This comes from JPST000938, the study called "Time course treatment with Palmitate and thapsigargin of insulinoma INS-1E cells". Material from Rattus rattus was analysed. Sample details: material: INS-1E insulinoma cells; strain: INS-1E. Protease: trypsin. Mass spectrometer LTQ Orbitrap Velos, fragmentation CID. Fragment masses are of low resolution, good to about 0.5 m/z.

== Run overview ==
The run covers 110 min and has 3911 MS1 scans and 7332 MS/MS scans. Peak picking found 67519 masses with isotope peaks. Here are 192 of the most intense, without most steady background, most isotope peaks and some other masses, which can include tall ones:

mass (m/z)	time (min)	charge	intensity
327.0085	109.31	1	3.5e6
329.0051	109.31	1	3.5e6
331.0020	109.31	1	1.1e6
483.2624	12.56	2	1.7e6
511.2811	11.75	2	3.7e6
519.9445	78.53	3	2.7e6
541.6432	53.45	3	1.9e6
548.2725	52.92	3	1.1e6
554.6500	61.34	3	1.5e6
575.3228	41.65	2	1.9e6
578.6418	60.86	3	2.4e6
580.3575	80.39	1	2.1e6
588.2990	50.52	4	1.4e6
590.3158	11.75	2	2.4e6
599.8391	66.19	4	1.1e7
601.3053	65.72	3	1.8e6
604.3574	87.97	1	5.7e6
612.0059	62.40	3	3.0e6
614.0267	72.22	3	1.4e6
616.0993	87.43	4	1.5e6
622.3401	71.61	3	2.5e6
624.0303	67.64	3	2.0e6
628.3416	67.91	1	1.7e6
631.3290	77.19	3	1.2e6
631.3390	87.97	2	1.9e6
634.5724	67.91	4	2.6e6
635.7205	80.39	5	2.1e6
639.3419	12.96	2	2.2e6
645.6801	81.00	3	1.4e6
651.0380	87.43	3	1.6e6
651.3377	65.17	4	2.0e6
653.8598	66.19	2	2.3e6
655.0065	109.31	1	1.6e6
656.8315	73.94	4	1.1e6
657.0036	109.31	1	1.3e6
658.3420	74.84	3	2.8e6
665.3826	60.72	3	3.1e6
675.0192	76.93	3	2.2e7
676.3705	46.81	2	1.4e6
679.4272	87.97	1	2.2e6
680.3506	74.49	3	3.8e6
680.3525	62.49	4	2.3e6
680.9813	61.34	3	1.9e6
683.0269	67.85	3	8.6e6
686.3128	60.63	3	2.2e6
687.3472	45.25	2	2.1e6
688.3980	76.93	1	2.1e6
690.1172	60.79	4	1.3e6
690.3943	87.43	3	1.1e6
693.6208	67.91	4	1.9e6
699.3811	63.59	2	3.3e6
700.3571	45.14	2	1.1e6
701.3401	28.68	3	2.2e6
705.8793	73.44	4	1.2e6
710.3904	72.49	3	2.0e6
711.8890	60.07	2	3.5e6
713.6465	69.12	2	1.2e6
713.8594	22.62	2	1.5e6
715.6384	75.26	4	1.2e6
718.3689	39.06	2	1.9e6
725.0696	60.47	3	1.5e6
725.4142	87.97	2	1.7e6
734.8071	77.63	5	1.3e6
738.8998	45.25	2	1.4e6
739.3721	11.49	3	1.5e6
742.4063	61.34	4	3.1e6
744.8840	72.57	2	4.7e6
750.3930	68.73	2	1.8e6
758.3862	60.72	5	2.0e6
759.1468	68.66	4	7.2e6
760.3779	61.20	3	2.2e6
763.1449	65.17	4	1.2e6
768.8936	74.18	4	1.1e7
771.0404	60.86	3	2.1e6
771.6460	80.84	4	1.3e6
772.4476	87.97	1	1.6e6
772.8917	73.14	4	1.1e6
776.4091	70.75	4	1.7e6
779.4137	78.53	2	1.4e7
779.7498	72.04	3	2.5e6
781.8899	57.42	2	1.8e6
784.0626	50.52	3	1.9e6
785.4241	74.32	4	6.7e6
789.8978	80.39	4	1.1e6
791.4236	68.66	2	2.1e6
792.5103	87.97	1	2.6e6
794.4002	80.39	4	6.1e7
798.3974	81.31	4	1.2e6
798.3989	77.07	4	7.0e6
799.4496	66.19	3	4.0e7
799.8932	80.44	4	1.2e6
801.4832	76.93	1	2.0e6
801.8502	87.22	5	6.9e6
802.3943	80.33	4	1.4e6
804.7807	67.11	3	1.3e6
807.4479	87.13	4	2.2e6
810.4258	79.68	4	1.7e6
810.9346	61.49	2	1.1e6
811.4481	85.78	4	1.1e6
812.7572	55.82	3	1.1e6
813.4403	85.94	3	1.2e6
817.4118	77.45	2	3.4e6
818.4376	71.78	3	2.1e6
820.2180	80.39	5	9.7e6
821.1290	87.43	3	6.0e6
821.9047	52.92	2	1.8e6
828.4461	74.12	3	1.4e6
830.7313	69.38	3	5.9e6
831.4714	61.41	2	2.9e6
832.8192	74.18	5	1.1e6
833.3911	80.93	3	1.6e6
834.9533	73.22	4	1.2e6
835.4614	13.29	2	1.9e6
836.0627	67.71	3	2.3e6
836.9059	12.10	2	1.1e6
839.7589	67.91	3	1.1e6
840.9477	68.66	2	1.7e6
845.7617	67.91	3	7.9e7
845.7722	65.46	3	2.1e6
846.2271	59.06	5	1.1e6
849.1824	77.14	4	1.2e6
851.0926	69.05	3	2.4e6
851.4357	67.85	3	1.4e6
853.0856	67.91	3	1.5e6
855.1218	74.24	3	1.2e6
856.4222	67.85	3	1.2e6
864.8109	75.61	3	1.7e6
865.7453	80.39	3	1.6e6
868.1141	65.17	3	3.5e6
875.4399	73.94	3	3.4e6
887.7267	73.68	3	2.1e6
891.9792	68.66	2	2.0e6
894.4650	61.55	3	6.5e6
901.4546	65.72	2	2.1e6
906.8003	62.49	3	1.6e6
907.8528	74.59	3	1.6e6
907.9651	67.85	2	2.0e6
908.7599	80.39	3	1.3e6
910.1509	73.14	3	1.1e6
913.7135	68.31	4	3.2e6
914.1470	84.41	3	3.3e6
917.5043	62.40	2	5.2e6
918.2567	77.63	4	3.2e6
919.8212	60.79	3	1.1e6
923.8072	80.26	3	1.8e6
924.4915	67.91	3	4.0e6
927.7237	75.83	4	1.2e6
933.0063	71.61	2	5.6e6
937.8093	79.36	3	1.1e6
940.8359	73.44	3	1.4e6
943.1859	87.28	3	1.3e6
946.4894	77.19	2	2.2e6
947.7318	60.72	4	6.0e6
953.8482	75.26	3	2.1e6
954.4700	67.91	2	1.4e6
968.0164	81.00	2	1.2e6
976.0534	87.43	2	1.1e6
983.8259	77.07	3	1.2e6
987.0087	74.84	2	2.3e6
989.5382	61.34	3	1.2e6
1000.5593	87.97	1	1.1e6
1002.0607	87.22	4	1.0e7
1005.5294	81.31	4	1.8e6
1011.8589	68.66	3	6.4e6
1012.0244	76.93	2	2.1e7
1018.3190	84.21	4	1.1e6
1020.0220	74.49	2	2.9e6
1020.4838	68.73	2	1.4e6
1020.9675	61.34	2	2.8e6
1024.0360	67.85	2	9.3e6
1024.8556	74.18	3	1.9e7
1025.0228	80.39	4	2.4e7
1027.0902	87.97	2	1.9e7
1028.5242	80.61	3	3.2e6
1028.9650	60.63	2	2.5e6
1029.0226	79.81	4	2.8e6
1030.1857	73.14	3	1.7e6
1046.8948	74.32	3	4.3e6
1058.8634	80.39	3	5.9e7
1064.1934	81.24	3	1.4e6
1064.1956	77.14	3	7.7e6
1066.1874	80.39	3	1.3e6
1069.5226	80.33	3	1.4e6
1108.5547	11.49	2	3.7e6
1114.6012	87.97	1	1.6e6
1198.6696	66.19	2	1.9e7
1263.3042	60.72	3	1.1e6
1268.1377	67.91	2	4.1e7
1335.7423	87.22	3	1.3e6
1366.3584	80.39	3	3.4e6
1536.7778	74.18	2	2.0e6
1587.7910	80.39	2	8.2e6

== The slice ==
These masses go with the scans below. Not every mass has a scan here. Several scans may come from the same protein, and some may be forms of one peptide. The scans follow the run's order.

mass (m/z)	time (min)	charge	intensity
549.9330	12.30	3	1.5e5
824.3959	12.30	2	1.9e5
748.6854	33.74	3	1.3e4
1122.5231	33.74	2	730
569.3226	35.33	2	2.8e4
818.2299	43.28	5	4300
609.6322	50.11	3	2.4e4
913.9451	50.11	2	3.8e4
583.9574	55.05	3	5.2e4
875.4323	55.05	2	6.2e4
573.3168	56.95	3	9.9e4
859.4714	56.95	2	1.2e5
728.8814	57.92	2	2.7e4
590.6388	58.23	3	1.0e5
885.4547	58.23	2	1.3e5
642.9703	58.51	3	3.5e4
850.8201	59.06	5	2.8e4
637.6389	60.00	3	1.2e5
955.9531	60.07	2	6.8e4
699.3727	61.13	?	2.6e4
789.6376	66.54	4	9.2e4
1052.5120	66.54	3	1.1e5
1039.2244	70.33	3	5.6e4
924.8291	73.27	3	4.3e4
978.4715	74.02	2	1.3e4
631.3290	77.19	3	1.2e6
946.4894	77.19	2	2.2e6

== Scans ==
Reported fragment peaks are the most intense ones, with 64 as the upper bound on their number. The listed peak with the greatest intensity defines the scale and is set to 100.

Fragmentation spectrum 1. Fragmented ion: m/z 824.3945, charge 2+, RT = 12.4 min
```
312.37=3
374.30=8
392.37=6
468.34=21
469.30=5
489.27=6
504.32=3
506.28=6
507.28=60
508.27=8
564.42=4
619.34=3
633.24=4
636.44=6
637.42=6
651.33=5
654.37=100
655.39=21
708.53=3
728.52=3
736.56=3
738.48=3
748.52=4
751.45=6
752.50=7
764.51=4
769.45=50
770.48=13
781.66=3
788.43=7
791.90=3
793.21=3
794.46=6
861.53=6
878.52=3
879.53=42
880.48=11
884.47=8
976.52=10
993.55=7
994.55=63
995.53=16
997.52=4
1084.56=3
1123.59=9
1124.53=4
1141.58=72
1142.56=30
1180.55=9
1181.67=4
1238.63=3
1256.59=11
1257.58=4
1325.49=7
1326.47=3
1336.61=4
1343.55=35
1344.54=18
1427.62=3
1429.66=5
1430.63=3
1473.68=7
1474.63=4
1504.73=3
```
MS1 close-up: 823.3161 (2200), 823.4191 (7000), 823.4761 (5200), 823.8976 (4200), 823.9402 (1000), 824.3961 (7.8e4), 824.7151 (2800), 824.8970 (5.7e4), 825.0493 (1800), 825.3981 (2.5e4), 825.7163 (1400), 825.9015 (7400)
Peptide call: (+304.21)-SDGSLDDGEGVHR
How sure: 99%
Alternative assignments: n/a
Explained peaks:
- 654.37: y6
- 1141.58: y11
- 994.55: b7
- 507.28: b2
- 769.45: y7
- 879.53: b6
- 1142.56: y11 13C
- 468.34: y4
- 655.39: y6 13C
- 995.53: b7 13C
- 770.48: y7 13C
- 880.48: b6 13C
- 1256.59: y12
- 976.52: b7-H2O
- 1180.55: b9
- 1123.59: y11-H2O
- 884.47: y8
- 508.27: b2 13C
- 1473.68: b12
- 636.44: y6-H2O
- 489.27: b2-H2O
- 392.37: b1
- 861.53: b6-H2O
- 751.45: y7-H2O
- 469.30: y4 13C
- 651.33: b4
- 997.52: y9
- 1257.58: y12 13C
- 1181.67: b9 13C
- 764.51: b5
- 1474.63: b12 13C
- 564.42: b3
- 1336.61: b11
- 1238.63: y12-H2O
- 1084.56: y10
- 736.56: a5
- 312.37: y2

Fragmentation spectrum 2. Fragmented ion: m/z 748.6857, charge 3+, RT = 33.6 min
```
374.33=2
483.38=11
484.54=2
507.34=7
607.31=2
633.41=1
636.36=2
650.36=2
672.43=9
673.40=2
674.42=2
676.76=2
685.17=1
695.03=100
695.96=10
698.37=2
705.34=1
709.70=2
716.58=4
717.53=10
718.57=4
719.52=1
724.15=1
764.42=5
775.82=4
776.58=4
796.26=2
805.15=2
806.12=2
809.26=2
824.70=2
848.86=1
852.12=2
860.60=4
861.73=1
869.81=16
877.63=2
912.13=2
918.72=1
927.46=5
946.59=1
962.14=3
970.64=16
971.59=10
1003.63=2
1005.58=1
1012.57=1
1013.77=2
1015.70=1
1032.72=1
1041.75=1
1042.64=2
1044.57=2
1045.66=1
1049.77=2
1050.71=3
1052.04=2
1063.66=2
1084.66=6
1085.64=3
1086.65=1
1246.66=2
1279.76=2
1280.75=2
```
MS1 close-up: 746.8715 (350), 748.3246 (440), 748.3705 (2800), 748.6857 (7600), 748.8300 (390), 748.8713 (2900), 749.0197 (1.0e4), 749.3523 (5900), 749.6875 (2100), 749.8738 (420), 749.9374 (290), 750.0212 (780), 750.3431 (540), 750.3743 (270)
Peptide call: (+304.21)-SDEQLSSLDRDSGQC(+57.02)SR
How sure: 99%
Alternative assignments: n/a
Explained peaks:
- 869.81: y15++
- 483.38: y8++
- 507.34: b2
- 764.42: b4
- 775.82: b11++
- 912.13: b14++
- 1280.75: y11
- 805.15: y14++
- 809.26: y7

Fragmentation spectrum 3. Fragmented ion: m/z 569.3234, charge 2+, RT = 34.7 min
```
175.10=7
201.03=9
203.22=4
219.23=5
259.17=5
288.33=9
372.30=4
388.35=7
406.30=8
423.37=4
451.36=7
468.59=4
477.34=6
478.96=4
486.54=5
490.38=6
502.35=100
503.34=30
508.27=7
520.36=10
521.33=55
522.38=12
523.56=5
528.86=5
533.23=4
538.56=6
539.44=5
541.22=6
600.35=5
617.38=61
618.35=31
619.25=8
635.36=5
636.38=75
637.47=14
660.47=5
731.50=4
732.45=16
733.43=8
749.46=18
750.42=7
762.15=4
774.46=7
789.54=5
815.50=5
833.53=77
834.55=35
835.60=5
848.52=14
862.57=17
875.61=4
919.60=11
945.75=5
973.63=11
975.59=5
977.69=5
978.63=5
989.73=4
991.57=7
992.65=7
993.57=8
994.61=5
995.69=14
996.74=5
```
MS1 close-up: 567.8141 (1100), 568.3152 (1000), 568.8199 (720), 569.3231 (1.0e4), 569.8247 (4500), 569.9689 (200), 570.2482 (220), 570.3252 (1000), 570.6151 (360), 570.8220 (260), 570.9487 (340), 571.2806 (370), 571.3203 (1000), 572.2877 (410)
Peptide call: (+304.21)-TDDLITR
How sure: 99%
Alternative assignments: n/a
Explained peaks:
- 502.35: y4
- 636.38: b3
- 617.38: y5
- 521.33: b2
- 618.35: y5 13C
- 749.46: b4
- 862.57: b5
- 732.45: y6
- 637.47: b3 13C
- 522.38: b2 13C
- 406.30: b1
- 733.43: y6 13C
- 175.10: y1
- 750.42: b4 13C
- 259.17: y2-NH3
- 600.35: y5-NH3
- 372.30: y3-NH3
- 731.50: b4-H2O

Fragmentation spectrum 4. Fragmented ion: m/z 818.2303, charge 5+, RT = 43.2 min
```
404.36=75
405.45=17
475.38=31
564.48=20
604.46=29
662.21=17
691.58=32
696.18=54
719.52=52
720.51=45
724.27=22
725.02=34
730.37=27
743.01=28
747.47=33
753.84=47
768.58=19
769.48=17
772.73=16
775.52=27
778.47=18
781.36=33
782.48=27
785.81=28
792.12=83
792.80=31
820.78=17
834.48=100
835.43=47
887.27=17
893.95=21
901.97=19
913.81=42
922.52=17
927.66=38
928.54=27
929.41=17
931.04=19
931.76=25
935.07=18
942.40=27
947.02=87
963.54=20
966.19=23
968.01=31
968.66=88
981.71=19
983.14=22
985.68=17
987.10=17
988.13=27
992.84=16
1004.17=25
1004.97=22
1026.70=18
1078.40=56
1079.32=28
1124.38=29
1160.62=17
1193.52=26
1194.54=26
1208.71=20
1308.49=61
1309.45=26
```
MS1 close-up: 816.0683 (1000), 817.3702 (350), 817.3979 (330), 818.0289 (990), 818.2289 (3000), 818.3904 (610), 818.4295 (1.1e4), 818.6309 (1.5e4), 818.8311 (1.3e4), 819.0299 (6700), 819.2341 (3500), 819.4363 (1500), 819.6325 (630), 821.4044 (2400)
Peptide call: unidentified

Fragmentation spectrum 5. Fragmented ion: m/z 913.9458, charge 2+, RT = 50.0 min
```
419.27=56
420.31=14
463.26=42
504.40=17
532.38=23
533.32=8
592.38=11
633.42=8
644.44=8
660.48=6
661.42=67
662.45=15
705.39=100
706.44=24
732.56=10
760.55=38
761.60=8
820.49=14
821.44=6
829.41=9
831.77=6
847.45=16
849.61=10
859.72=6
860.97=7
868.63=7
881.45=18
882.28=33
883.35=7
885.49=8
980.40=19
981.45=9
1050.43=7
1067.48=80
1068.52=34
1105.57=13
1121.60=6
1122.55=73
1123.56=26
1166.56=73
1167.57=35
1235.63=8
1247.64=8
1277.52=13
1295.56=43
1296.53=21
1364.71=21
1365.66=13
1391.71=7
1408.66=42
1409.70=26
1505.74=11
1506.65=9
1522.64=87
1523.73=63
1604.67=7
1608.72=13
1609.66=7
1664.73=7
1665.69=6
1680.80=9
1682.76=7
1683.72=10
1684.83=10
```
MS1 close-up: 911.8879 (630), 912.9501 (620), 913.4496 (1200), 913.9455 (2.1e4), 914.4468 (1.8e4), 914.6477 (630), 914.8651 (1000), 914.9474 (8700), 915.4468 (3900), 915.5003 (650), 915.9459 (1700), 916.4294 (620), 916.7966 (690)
Peptide call: (+304.21)-NLEVSC(+57.02)DLESGGSR
How sure: 99%
Alternative assignments: n/a
Explained peaks:
- 705.39: y7
- 1067.48: y10
- 1122.55: b7
- 1166.56: y11
- 661.42: b3
- 419.27: b1
- 1295.56: y12
- 1408.66: y13
- 463.26: y5
- 760.55: b4
- 1167.57: y11 13C
- 1068.52: y10 13C
- 1123.56: b7 13C
- 1409.70: y13 13C
- 706.44: y7 13C
- 532.38: b2
- 1364.71: b9
- 1296.53: y12 13C
- 980.40: y9
- 504.40: a2
- 847.45: b5
- 662.45: b3 13C
- 820.49: y8
- 420.31: b1 13C
- 1277.52: y12-H2O
- 1105.57: b7-NH3
- 1365.66: b9 13C
- 592.38: y6
- 732.56: a4
- 981.45: y9 13C
- 829.41: b5-H2O
- 644.44: b3-NH3
- 761.60: b4 13C
- 1235.63: b8
- 633.42: a3
- 533.32: b2 13C
- 1391.71: y13-NH3
- 1050.43: y10-NH3
- 821.44: y8 13C

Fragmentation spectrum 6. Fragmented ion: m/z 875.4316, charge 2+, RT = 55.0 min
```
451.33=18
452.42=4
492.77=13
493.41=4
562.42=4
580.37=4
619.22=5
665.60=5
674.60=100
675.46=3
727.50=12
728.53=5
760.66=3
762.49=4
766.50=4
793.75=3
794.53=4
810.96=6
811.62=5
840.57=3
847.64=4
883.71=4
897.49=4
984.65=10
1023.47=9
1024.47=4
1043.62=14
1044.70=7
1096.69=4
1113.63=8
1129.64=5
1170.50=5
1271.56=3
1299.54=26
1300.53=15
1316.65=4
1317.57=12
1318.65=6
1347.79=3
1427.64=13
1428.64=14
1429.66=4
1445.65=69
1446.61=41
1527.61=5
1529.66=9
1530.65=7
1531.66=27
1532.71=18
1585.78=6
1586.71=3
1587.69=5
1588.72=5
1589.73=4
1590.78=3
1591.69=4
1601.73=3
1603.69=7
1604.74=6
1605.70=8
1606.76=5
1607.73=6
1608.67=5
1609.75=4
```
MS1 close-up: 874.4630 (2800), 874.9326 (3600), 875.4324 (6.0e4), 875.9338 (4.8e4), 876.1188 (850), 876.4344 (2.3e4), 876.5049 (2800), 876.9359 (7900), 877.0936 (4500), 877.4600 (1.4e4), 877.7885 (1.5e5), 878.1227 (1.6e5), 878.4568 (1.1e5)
Peptide call: (+42.01)-STGDSFETRFEK(+304.21)
How sure: 99%
Alternative assignments: n/a
Explained peaks:
- 674.60: y8++
- 1445.65: y9-NH3
- 1446.61: y9-NH3 13C
- 1299.54: b11
- 451.33: y1
- 1300.53: b11 13C
- 727.50: y3
- 984.65: y5
- 1023.47: b9
- 1113.63: y6
- 810.96: y11++
- 1170.50: b10
- 728.53: y3 13C
- 619.22: b6-H2O
- 580.37: y2
- 1096.69: y6-NH3
- 562.42: y2-H2O
- 452.42: y1 13C
- 1024.47: b9 13C
- 1271.56: a11
- 1347.79: y8

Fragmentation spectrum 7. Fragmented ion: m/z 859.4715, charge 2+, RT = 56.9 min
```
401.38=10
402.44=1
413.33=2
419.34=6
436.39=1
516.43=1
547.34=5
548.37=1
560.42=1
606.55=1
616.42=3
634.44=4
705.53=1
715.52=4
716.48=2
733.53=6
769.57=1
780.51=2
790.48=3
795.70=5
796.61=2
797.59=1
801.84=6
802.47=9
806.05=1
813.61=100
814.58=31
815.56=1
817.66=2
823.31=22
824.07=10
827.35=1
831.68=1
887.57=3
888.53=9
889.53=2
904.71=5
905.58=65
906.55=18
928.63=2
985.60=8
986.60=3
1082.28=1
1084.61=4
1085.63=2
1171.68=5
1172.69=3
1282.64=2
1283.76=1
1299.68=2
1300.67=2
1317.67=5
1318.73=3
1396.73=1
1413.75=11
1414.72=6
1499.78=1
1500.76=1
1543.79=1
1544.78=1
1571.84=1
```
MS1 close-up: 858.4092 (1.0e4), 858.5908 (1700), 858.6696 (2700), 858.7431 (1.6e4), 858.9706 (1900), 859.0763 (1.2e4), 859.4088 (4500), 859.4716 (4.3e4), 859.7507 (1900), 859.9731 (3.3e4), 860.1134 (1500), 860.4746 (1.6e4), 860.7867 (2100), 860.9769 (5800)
Peptide call: (+304.21)-NQSVGDPTVDLIR
How sure: 99%
Alternative assignments: n/a
Explained peaks:
- 813.61: y7
- 905.58: b6
- 814.58: y7 13C
- 906.55: b6 13C
- 1413.75: b11-NH3
- 401.38: y3
- 888.53: b6-NH3
- 1414.72: b11-NH3 13C
- 419.34: b1
- 733.53: b4
- 547.34: b2
- 1317.67: b10
- 1171.68: y11
- 634.44: b3
- 715.52: b4-H2O
- 1084.61: y10
- 790.48: b5
- 1172.69: y11 13C
- 1318.73: b10 13C
- 616.42: b3-H2O
- 887.57: b6-H2O
- 1282.64: y12-NH3
- 889.53: b6-NH3 13C
- 402.44: y3 13C
- 548.37: b2 13C
- 1283.76: y12-NH3 13C
- 516.43: y4

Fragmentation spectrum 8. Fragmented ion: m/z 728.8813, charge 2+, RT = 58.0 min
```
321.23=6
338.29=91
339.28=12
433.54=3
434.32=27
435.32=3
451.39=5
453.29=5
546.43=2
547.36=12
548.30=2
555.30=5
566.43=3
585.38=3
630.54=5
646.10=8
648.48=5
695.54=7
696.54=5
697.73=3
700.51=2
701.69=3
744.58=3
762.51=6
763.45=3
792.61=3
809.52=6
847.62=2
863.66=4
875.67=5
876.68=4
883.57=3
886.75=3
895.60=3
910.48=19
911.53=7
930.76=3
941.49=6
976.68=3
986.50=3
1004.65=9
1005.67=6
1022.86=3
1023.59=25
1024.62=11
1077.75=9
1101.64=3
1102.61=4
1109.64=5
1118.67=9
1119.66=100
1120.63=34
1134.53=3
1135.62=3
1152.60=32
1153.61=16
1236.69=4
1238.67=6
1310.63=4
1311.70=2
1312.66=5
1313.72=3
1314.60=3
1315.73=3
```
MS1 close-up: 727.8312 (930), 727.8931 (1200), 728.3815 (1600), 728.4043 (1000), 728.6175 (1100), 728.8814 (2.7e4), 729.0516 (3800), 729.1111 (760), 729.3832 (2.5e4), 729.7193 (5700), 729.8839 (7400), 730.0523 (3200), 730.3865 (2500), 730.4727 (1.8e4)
Peptide call: (+304.21)-EITNLEDYR
How sure: 99%
Alternative assignments: n/a
Explained peaks:
- 1119.66: b7
- 338.29: y2
- 1120.63: b7 13C
- 434.32: b1
- 1023.59: y8
- 910.48: y7
- 547.36: b2
- 1024.62: y8 13C
- 1004.65: b6
- 911.53: y7 13C
- 695.54: y5
- 321.23: y2-NH3
- 809.52: y6
- 762.51: b4
- 875.67: b5
- 453.29: y3
- 648.48: b3
- 630.54: b3-H2O
- 1102.61: b7-NH3
- 876.68: b5 13C
- 763.45: b4 13C
- 744.58: b4-H2O
- 976.68: a6
- 1101.64: b7-H2O
- 548.30: b2 13C
- 847.62: a5

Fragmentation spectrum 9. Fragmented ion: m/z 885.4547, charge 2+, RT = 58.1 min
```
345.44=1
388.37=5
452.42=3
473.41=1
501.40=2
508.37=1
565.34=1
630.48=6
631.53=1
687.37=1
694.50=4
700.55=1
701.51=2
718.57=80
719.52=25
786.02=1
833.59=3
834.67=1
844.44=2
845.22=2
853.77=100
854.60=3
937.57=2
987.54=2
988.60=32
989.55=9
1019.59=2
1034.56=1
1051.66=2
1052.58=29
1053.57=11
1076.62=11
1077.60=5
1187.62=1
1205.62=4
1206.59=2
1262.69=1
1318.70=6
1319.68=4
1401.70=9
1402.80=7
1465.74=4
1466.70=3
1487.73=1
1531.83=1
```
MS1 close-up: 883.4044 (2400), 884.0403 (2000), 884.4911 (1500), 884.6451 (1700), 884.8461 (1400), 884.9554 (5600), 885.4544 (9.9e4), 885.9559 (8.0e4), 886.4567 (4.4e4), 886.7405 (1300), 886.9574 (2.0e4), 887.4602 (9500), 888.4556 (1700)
Peptide call: (+304.21)-M(+15.99)LEGGEDPLYVAR
How sure: 99%
Alternative assignments: n/a
Explained peaks:
- 718.57: y6
- 1052.58: b7
- 719.52: y6 13C
- 1053.57: b7 13C
- 1076.62: y10
- 1318.70: y12
- 1077.60: y10 13C
- 694.50: b3
- 1319.68: y12 13C
- 1205.62: y11
- 833.59: y7
- 452.42: b1
- 937.57: b6
- 1206.59: y11 13C
- 1034.56: b7-H2O
- 1262.69: b9
- 508.37: y4
- 834.67: y7 13C
- 1187.62: y11-H2O

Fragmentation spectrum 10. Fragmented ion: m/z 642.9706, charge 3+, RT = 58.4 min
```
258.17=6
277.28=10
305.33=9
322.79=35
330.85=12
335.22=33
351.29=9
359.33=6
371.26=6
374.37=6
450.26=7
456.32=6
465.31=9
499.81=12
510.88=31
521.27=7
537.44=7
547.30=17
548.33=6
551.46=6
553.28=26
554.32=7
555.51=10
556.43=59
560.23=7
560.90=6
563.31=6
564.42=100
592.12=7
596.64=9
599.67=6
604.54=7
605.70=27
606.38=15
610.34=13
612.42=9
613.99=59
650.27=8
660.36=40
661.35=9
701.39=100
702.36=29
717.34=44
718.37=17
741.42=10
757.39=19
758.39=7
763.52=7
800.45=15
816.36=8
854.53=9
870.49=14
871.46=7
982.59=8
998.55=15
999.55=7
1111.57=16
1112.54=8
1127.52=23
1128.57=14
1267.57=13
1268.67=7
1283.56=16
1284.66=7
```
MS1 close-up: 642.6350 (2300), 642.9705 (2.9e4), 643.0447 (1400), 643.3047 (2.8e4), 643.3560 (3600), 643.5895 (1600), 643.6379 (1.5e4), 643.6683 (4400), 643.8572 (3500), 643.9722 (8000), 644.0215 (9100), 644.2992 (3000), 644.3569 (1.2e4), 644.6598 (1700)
Peptide call: (+304.21)-C(+57.02)FELQEVGP(+15.99)PDC(+57.02)R
How sure: 50%
Alternative assignments: (+304.21)-C(+57.02)FELQEVGPP(+15.99)DC(+57.02)R (confidence 25%)
These differ only in where the modification sits.
Explained peaks (best match):
- 556.43: b6++
- 717.34: y6
- 660.36: y5
- 335.22: y2
- 605.70: b7++
- 718.37: y6 13C
- 547.30: y4
- 1111.57: b6
- 1267.57: b8
- 330.85: y5++
- 741.42: b3
- 465.31: b1
- 612.42: b2
- 661.35: y5 13C
- 854.53: b4
- 816.36: y7
- 1112.54: b6 13C
- 982.59: b5
- 537.44: y9++
- 1268.67: b8 13C
- 450.26: y3
- 359.33: y6++
- 548.33: y4 13C

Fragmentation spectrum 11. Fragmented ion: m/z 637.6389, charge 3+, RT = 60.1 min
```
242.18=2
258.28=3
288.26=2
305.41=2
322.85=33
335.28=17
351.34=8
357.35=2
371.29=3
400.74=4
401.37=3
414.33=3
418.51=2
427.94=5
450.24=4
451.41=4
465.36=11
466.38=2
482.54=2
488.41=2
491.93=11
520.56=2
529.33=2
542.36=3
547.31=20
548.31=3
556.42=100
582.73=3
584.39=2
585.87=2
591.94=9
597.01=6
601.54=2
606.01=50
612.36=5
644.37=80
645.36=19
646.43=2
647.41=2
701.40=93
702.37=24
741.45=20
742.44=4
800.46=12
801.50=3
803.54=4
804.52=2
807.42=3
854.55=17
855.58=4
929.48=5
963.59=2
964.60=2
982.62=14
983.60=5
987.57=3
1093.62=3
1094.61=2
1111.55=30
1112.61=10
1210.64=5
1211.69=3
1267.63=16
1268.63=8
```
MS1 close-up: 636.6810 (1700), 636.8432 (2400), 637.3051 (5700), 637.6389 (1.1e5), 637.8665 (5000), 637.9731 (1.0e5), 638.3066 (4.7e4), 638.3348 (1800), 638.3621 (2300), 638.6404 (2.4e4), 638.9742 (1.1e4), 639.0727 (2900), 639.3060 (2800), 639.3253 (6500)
Peptide call: (+304.21)-C(+57.02)FELQEVGPPDC(+57.02)R
How sure: 99%
Alternative assignments: n/a
Explained peaks:
- 556.42: b6++
- 701.40: y6
- 644.37: y5
- 606.01: b7++
- 322.85: y5++
- 1111.55: b6
- 702.37: y6 13C
- 547.31: y4
- 741.45: b3
- 645.36: y5 13C
- 854.55: b4
- 335.28: y2
- 1267.63: b8
- 982.62: b5
- 800.46: y7
- 465.36: b1
- 491.93: b5++
- 1112.61: b6 13C
- 351.34: y6++
- 1268.63: b8 13C
- 597.01: b7-H2O++
- 1210.64: b7
- 612.36: b2
- 929.48: y8
- 983.60: b5 13C
- 855.58: b4 13C
- 742.44: b3 13C
- 400.74: y7++
- 450.24: y3
- 801.50: y7 13C
- 1211.69: b7 13C
- 1093.62: b6-H2O
- 548.31: y4 13C
- 585.87: y10++
- 466.38: b1 13C
- 584.39: a2

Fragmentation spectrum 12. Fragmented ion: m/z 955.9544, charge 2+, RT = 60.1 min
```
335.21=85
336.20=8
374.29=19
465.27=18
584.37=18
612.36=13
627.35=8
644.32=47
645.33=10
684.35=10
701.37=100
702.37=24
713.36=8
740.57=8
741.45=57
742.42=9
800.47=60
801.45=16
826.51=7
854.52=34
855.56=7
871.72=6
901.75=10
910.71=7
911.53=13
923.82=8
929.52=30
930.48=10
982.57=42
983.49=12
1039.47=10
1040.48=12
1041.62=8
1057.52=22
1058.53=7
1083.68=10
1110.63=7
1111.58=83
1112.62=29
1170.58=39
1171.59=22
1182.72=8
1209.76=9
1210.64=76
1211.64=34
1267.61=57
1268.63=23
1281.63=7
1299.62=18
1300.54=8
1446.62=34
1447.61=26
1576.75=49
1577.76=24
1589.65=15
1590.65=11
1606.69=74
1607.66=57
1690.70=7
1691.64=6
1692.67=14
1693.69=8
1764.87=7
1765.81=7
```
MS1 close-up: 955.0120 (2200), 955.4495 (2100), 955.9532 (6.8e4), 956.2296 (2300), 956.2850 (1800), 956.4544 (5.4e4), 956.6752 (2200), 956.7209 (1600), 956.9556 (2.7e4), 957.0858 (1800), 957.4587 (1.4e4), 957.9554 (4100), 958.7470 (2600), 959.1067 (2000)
Same neutral mass as scan 11, at another charge and at about the same time. Recurring here: scan 11's b6, b7, b8, y2, y5, y6, y7 and y8.
Peptide call: (+304.21)-C(+57.02)FELQEVGPPDC(+57.02)R
How sure: 99%
Alternative assignments: n/a
Explained peaks:
- 701.37: y6
- 335.21: y2
- 1111.58: b6
- 1210.64: b7
- 800.47: y7
- 741.45: b3
- 1267.61: b8
- 1576.75: b11
- 644.32: y5
- 982.57: b5
- 1170.58: y10
- 854.52: b4
- 1211.64: b7 13C
- 1446.62: y12
- 929.52: y8
- 1112.62: b6 13C
- 1447.61: y12 13C
- 1577.76: b11 13C
- 702.37: y6 13C
- 1268.63: b8 13C
- 1171.59: y10 13C
- 1057.52: y9
- 1299.62: y11
- 465.27: b1
- 584.37: a2
- 801.45: y7 13C
- 911.53: y8-H2O
- 612.36: b2
- 1040.48: y9-NH3
- 983.49: b5 13C
- 645.33: y5 13C
- 684.35: y6-NH3
- 1039.47: y9-H2O
- 930.48: y8 13C
- 742.42: b3 13C
- 713.36: a3
- 1182.72: a7
- 1300.54: y11 13C
- 1041.62: y9-NH3 13C
- 627.35: y5-NH3
- 855.56: b4 13C
- 826.51: a4
- 1058.53: y9 13C
- 1281.63: y11-H2O

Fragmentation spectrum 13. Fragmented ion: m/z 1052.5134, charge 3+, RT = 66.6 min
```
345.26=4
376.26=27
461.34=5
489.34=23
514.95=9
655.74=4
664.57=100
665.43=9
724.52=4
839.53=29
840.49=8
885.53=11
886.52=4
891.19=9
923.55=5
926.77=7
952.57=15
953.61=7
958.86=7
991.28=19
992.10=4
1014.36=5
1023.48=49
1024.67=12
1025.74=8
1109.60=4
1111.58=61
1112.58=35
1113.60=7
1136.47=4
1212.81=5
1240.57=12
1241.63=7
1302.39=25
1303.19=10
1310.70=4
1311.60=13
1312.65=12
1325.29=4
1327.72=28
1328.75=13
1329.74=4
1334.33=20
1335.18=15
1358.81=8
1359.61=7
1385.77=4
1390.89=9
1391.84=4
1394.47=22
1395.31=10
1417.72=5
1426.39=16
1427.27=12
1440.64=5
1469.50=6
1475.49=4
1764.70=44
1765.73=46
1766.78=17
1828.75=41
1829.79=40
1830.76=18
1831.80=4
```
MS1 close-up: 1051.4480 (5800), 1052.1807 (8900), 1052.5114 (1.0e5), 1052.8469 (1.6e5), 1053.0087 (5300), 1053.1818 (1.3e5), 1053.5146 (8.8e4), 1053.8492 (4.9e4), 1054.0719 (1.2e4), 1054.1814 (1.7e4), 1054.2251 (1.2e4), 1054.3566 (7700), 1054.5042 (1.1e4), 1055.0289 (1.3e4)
Peptide call: (+304.21)-ALPNGRDALDGPSM(+15.99)EAEPEYTFEGLR
How sure: 99%
Alternative assignments: n/a
Explained peaks:
- 664.57: b10++
- 1111.58: y9
- 1023.48: b17++
- 1828.75: y16
- 1829.79: y16 13C
- 1112.58: y9 13C
- 1327.72: b10
- 376.26: b1
- 489.34: b2
- 1334.33: y24++
- 1328.75: b10 13C
- 1311.60: y11
- 1312.65: y11 13C
- 1240.57: y10
- 885.53: y7 or a6
- 1390.89: y25++
- 514.95: b7++
- 1241.63: y10 13C
- 1212.81: b9
- 461.34: a2
- 1440.64: y12
- 345.26: y3
- 1310.70: b10-NH3
- 1325.29: y24-H2O++

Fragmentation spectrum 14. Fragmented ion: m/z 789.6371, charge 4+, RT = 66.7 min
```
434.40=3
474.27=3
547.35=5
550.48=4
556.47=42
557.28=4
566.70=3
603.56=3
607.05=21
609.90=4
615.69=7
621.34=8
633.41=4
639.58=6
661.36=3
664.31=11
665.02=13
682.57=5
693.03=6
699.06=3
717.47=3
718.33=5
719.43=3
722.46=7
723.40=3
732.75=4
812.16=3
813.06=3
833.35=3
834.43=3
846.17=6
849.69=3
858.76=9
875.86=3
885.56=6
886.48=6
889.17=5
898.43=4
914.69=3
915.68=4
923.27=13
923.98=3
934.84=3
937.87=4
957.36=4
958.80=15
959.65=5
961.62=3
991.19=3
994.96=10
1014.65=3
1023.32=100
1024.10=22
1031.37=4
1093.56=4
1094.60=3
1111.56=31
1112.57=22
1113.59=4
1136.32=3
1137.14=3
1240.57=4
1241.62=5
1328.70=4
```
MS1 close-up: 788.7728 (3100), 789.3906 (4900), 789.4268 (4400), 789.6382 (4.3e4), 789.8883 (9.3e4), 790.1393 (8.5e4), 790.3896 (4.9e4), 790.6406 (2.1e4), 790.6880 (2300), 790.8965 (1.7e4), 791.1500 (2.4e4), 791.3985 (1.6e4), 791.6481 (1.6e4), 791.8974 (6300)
Same neutral mass as scan 13, in a different charge state and at about the same time. Shared peaks include scan 13's b10++, b17++, y9 and y10.
Peptide call: (+304.21)-ALPNGRDALDGPSM(+15.99)EAEPEYTFEGLR
How sure: 99%
Alternative assignments: n/a
Explained peaks:
- 1023.32: b17++
- 556.47: y9++
- 1111.56: y9
- 1112.57: y9 13C
- 607.05: b9++
- 958.80: b16++
- 923.27: b15++
- 664.31: b10++
- 858.76: b14++
- 621.34: y5
- 722.46: y6
- 1093.56: y9-H2O
- 1240.57: y10
- 1136.32: b19++
- 723.40: y6 13C
- 474.27: y4

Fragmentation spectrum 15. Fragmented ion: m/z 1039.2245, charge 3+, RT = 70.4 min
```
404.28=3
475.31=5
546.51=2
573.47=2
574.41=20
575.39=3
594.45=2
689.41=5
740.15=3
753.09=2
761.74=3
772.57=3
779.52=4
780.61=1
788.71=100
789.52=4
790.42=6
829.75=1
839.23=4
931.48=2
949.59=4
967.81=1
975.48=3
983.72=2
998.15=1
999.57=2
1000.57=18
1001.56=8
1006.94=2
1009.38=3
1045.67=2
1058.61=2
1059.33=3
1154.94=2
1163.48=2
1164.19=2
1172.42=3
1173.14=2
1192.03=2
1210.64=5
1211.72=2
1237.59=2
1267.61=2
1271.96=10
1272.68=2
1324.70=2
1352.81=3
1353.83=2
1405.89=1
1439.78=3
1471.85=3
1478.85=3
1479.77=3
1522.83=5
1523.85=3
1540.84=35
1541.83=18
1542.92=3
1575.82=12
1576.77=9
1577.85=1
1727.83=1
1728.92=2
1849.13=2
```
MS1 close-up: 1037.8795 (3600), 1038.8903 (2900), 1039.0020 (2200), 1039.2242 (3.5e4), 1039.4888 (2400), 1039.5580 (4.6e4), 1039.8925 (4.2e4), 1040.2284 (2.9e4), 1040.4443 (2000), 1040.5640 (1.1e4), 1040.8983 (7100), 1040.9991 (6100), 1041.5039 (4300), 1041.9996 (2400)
Peptide call: (+304.21)-VAVPTGPTPLDSTPPGGGPLPLTGQEEAR
How sure: 99%
Alternative assignments: n/a
Explained peaks:
- 788.71: y16++
- 1540.84: b13
- 574.41: b3
- 1541.83: b13 13C
- 1000.57: y9
- 1575.82: y16
- 1271.96: y26++
- 1576.77: y16 13C
- 1001.56: y9 13C
- 790.42: y7
- 1522.83: b13-H2O
- 475.31: b2
- 1210.64: y11
- 689.41: y6
- 839.23: y17++
- 779.52: y16-H2O++
- 1523.85: b13-H2O 13C
- 772.57: b5
- 1352.81: b11
- 404.28: b1
- 1478.85: y15
- 740.15: y15++
- 1479.77: y15 13C
- 575.39: b3 13C
- 1439.78: b12
- 1267.61: y12
- 1211.72: y11 13C
- 1849.13: b17
- 1324.70: y13
- 1353.83: b11 13C

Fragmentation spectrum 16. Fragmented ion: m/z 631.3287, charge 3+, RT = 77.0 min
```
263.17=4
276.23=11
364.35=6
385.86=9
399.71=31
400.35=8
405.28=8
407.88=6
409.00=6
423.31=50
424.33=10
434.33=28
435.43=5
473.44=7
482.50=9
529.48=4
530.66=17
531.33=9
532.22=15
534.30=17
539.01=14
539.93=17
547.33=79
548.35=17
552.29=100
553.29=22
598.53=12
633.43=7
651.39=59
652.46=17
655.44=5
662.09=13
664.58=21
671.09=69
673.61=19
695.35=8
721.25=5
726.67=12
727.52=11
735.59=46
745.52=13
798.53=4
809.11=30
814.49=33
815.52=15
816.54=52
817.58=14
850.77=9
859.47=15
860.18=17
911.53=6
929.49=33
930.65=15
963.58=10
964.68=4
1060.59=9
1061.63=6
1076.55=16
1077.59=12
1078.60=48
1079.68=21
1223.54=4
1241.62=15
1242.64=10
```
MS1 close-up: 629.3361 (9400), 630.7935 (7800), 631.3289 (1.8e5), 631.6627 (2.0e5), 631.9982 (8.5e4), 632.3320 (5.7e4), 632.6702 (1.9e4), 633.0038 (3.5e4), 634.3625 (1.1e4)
Peptide call: (+304.21)-ELPTAFDYVEFTR
How sure: 99%
Alternative assignments: n/a
Explained peaks:
- 552.29: y4
- 547.33: b2
- 671.09: b9++
- 651.39: y5
- 816.54: b5
- 423.31: y3
- 1078.60: b7
- 735.59: b10++
- 814.49: y6
- 929.49: y7
- 809.11: b11++
- 434.33: b1
- 553.29: y4 13C
- 1079.68: b7 13C
- 673.61: y11++
- 548.35: b2 13C
- 534.30: y4-H2O
- 652.46: y5 13C
- 539.93: b7++
- 1076.55: y8
- 930.65: y7 13C
- 815.52: y6 13C
- 1241.62: b8
- 859.47: b12++
- 817.58: b5 13C
- 539.01: y8++
- 662.09: b9-H2O++
- 745.52: b4
- 1077.59: y8 13C
- 276.23: y2
- 963.58: b6
- 424.33: y3 13C
- 1242.64: b8 13C
- 482.50: b6++
- 1060.59: b7-H2O
- 405.28: y3-H2O
- 473.44: b6-H2O++
- 633.43: y5-H2O
- 911.53: y7-H2O
- 407.88: y6++
- 1061.63: b7-H2O 13C
- 435.43: b1 13C
- 798.53: b5-H2O
- 529.48: b2-H2O
- 964.68: b6 13C

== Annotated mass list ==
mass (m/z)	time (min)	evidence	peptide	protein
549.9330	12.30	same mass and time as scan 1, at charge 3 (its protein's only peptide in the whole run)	(+304.21)-SDGSLDDGEGVHR	RNA-directed DNA polymerase (Q6QI17) (rests on one peptide)
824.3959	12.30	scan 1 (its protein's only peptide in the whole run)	(+304.21)-SDGSLDDGEGVHR	RNA-directed DNA polymerase (Q6QI17) (rests on one peptide)
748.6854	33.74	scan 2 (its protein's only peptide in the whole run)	(+304.21)-SDEQLSSLDRDSGQC(+57.02)SR	Rapgef1 (rests on one peptide)
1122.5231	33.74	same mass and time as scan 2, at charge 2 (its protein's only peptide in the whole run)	(+304.21)-SDEQLSSLDRDSGQC(+57.02)SR	Rapgef1 (rests on one peptide)
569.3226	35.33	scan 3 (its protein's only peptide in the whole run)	(+304.21)-TDDLITR	Cnot1 (rests on one peptide)
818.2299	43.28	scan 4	unassigned	-
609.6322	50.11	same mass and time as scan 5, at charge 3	(+304.21)-NLEVSC(+57.02)DLESGGSR	Tnks1bp1
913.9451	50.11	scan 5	(+304.21)-NLEVSC(+57.02)DLESGGSR	Tnks1bp1
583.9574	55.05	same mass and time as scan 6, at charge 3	(+42.01)-STGDSFETRFEK(+304.21)	Rock1
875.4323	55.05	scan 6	(+42.01)-STGDSFETRFEK(+304.21)	Rock1
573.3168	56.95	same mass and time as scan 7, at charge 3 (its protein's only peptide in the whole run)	(+304.21)-NQSVGDPTVDLIR	Scarb2 (rests on one peptide)
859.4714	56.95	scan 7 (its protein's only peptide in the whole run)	(+304.21)-NQSVGDPTVDLIR	Scarb2 (rests on one peptide)
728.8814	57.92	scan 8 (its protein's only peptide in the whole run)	(+304.21)-EITNLEDYR	Anp32e (rests on one peptide)
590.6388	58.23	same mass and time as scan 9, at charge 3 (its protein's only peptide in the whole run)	(+304.21)-M(+15.99)LEGGEDPLYVAR	Wrnip1 (rests on one peptide)
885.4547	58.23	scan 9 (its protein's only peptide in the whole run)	(+304.21)-M(+15.99)LEGGEDPLYVAR	Wrnip1 (rests on one peptide)
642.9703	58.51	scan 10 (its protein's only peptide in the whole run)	(+304.21)-C(+57.02)FELQEVGP(+15.99)PDC(+57.02)R (only a guess)	Enpp2, if the peptide is right (rests on one peptide)
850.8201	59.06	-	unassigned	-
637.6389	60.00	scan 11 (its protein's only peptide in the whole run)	(+304.21)-C(+57.02)FELQEVGPPDC(+57.02)R	Enpp2 (rests on one peptide)
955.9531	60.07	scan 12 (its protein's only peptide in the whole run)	(+304.21)-C(+57.02)FELQEVGPPDC(+57.02)R	Enpp2 (rests on one peptide)
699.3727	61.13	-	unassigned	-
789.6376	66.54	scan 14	(+304.21)-ALPNGRDALDGPSM(+15.99)EAEPEYTFEGLR	Plec
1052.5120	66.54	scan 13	(+304.21)-ALPNGRDALDGPSM(+15.99)EAEPEYTFEGLR	Plec
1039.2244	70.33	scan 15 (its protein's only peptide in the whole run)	(+304.21)-VAVPTGPTPLDSTPPGGGPLPLTGQEEAR	Usp19 (rests on one peptide)
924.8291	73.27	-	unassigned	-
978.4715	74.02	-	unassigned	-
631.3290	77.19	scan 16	(+304.21)-ELPTAFDYVEFTR	Sptan1
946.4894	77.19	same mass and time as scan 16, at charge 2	(+304.21)-ELPTAFDYVEFTR	Sptan1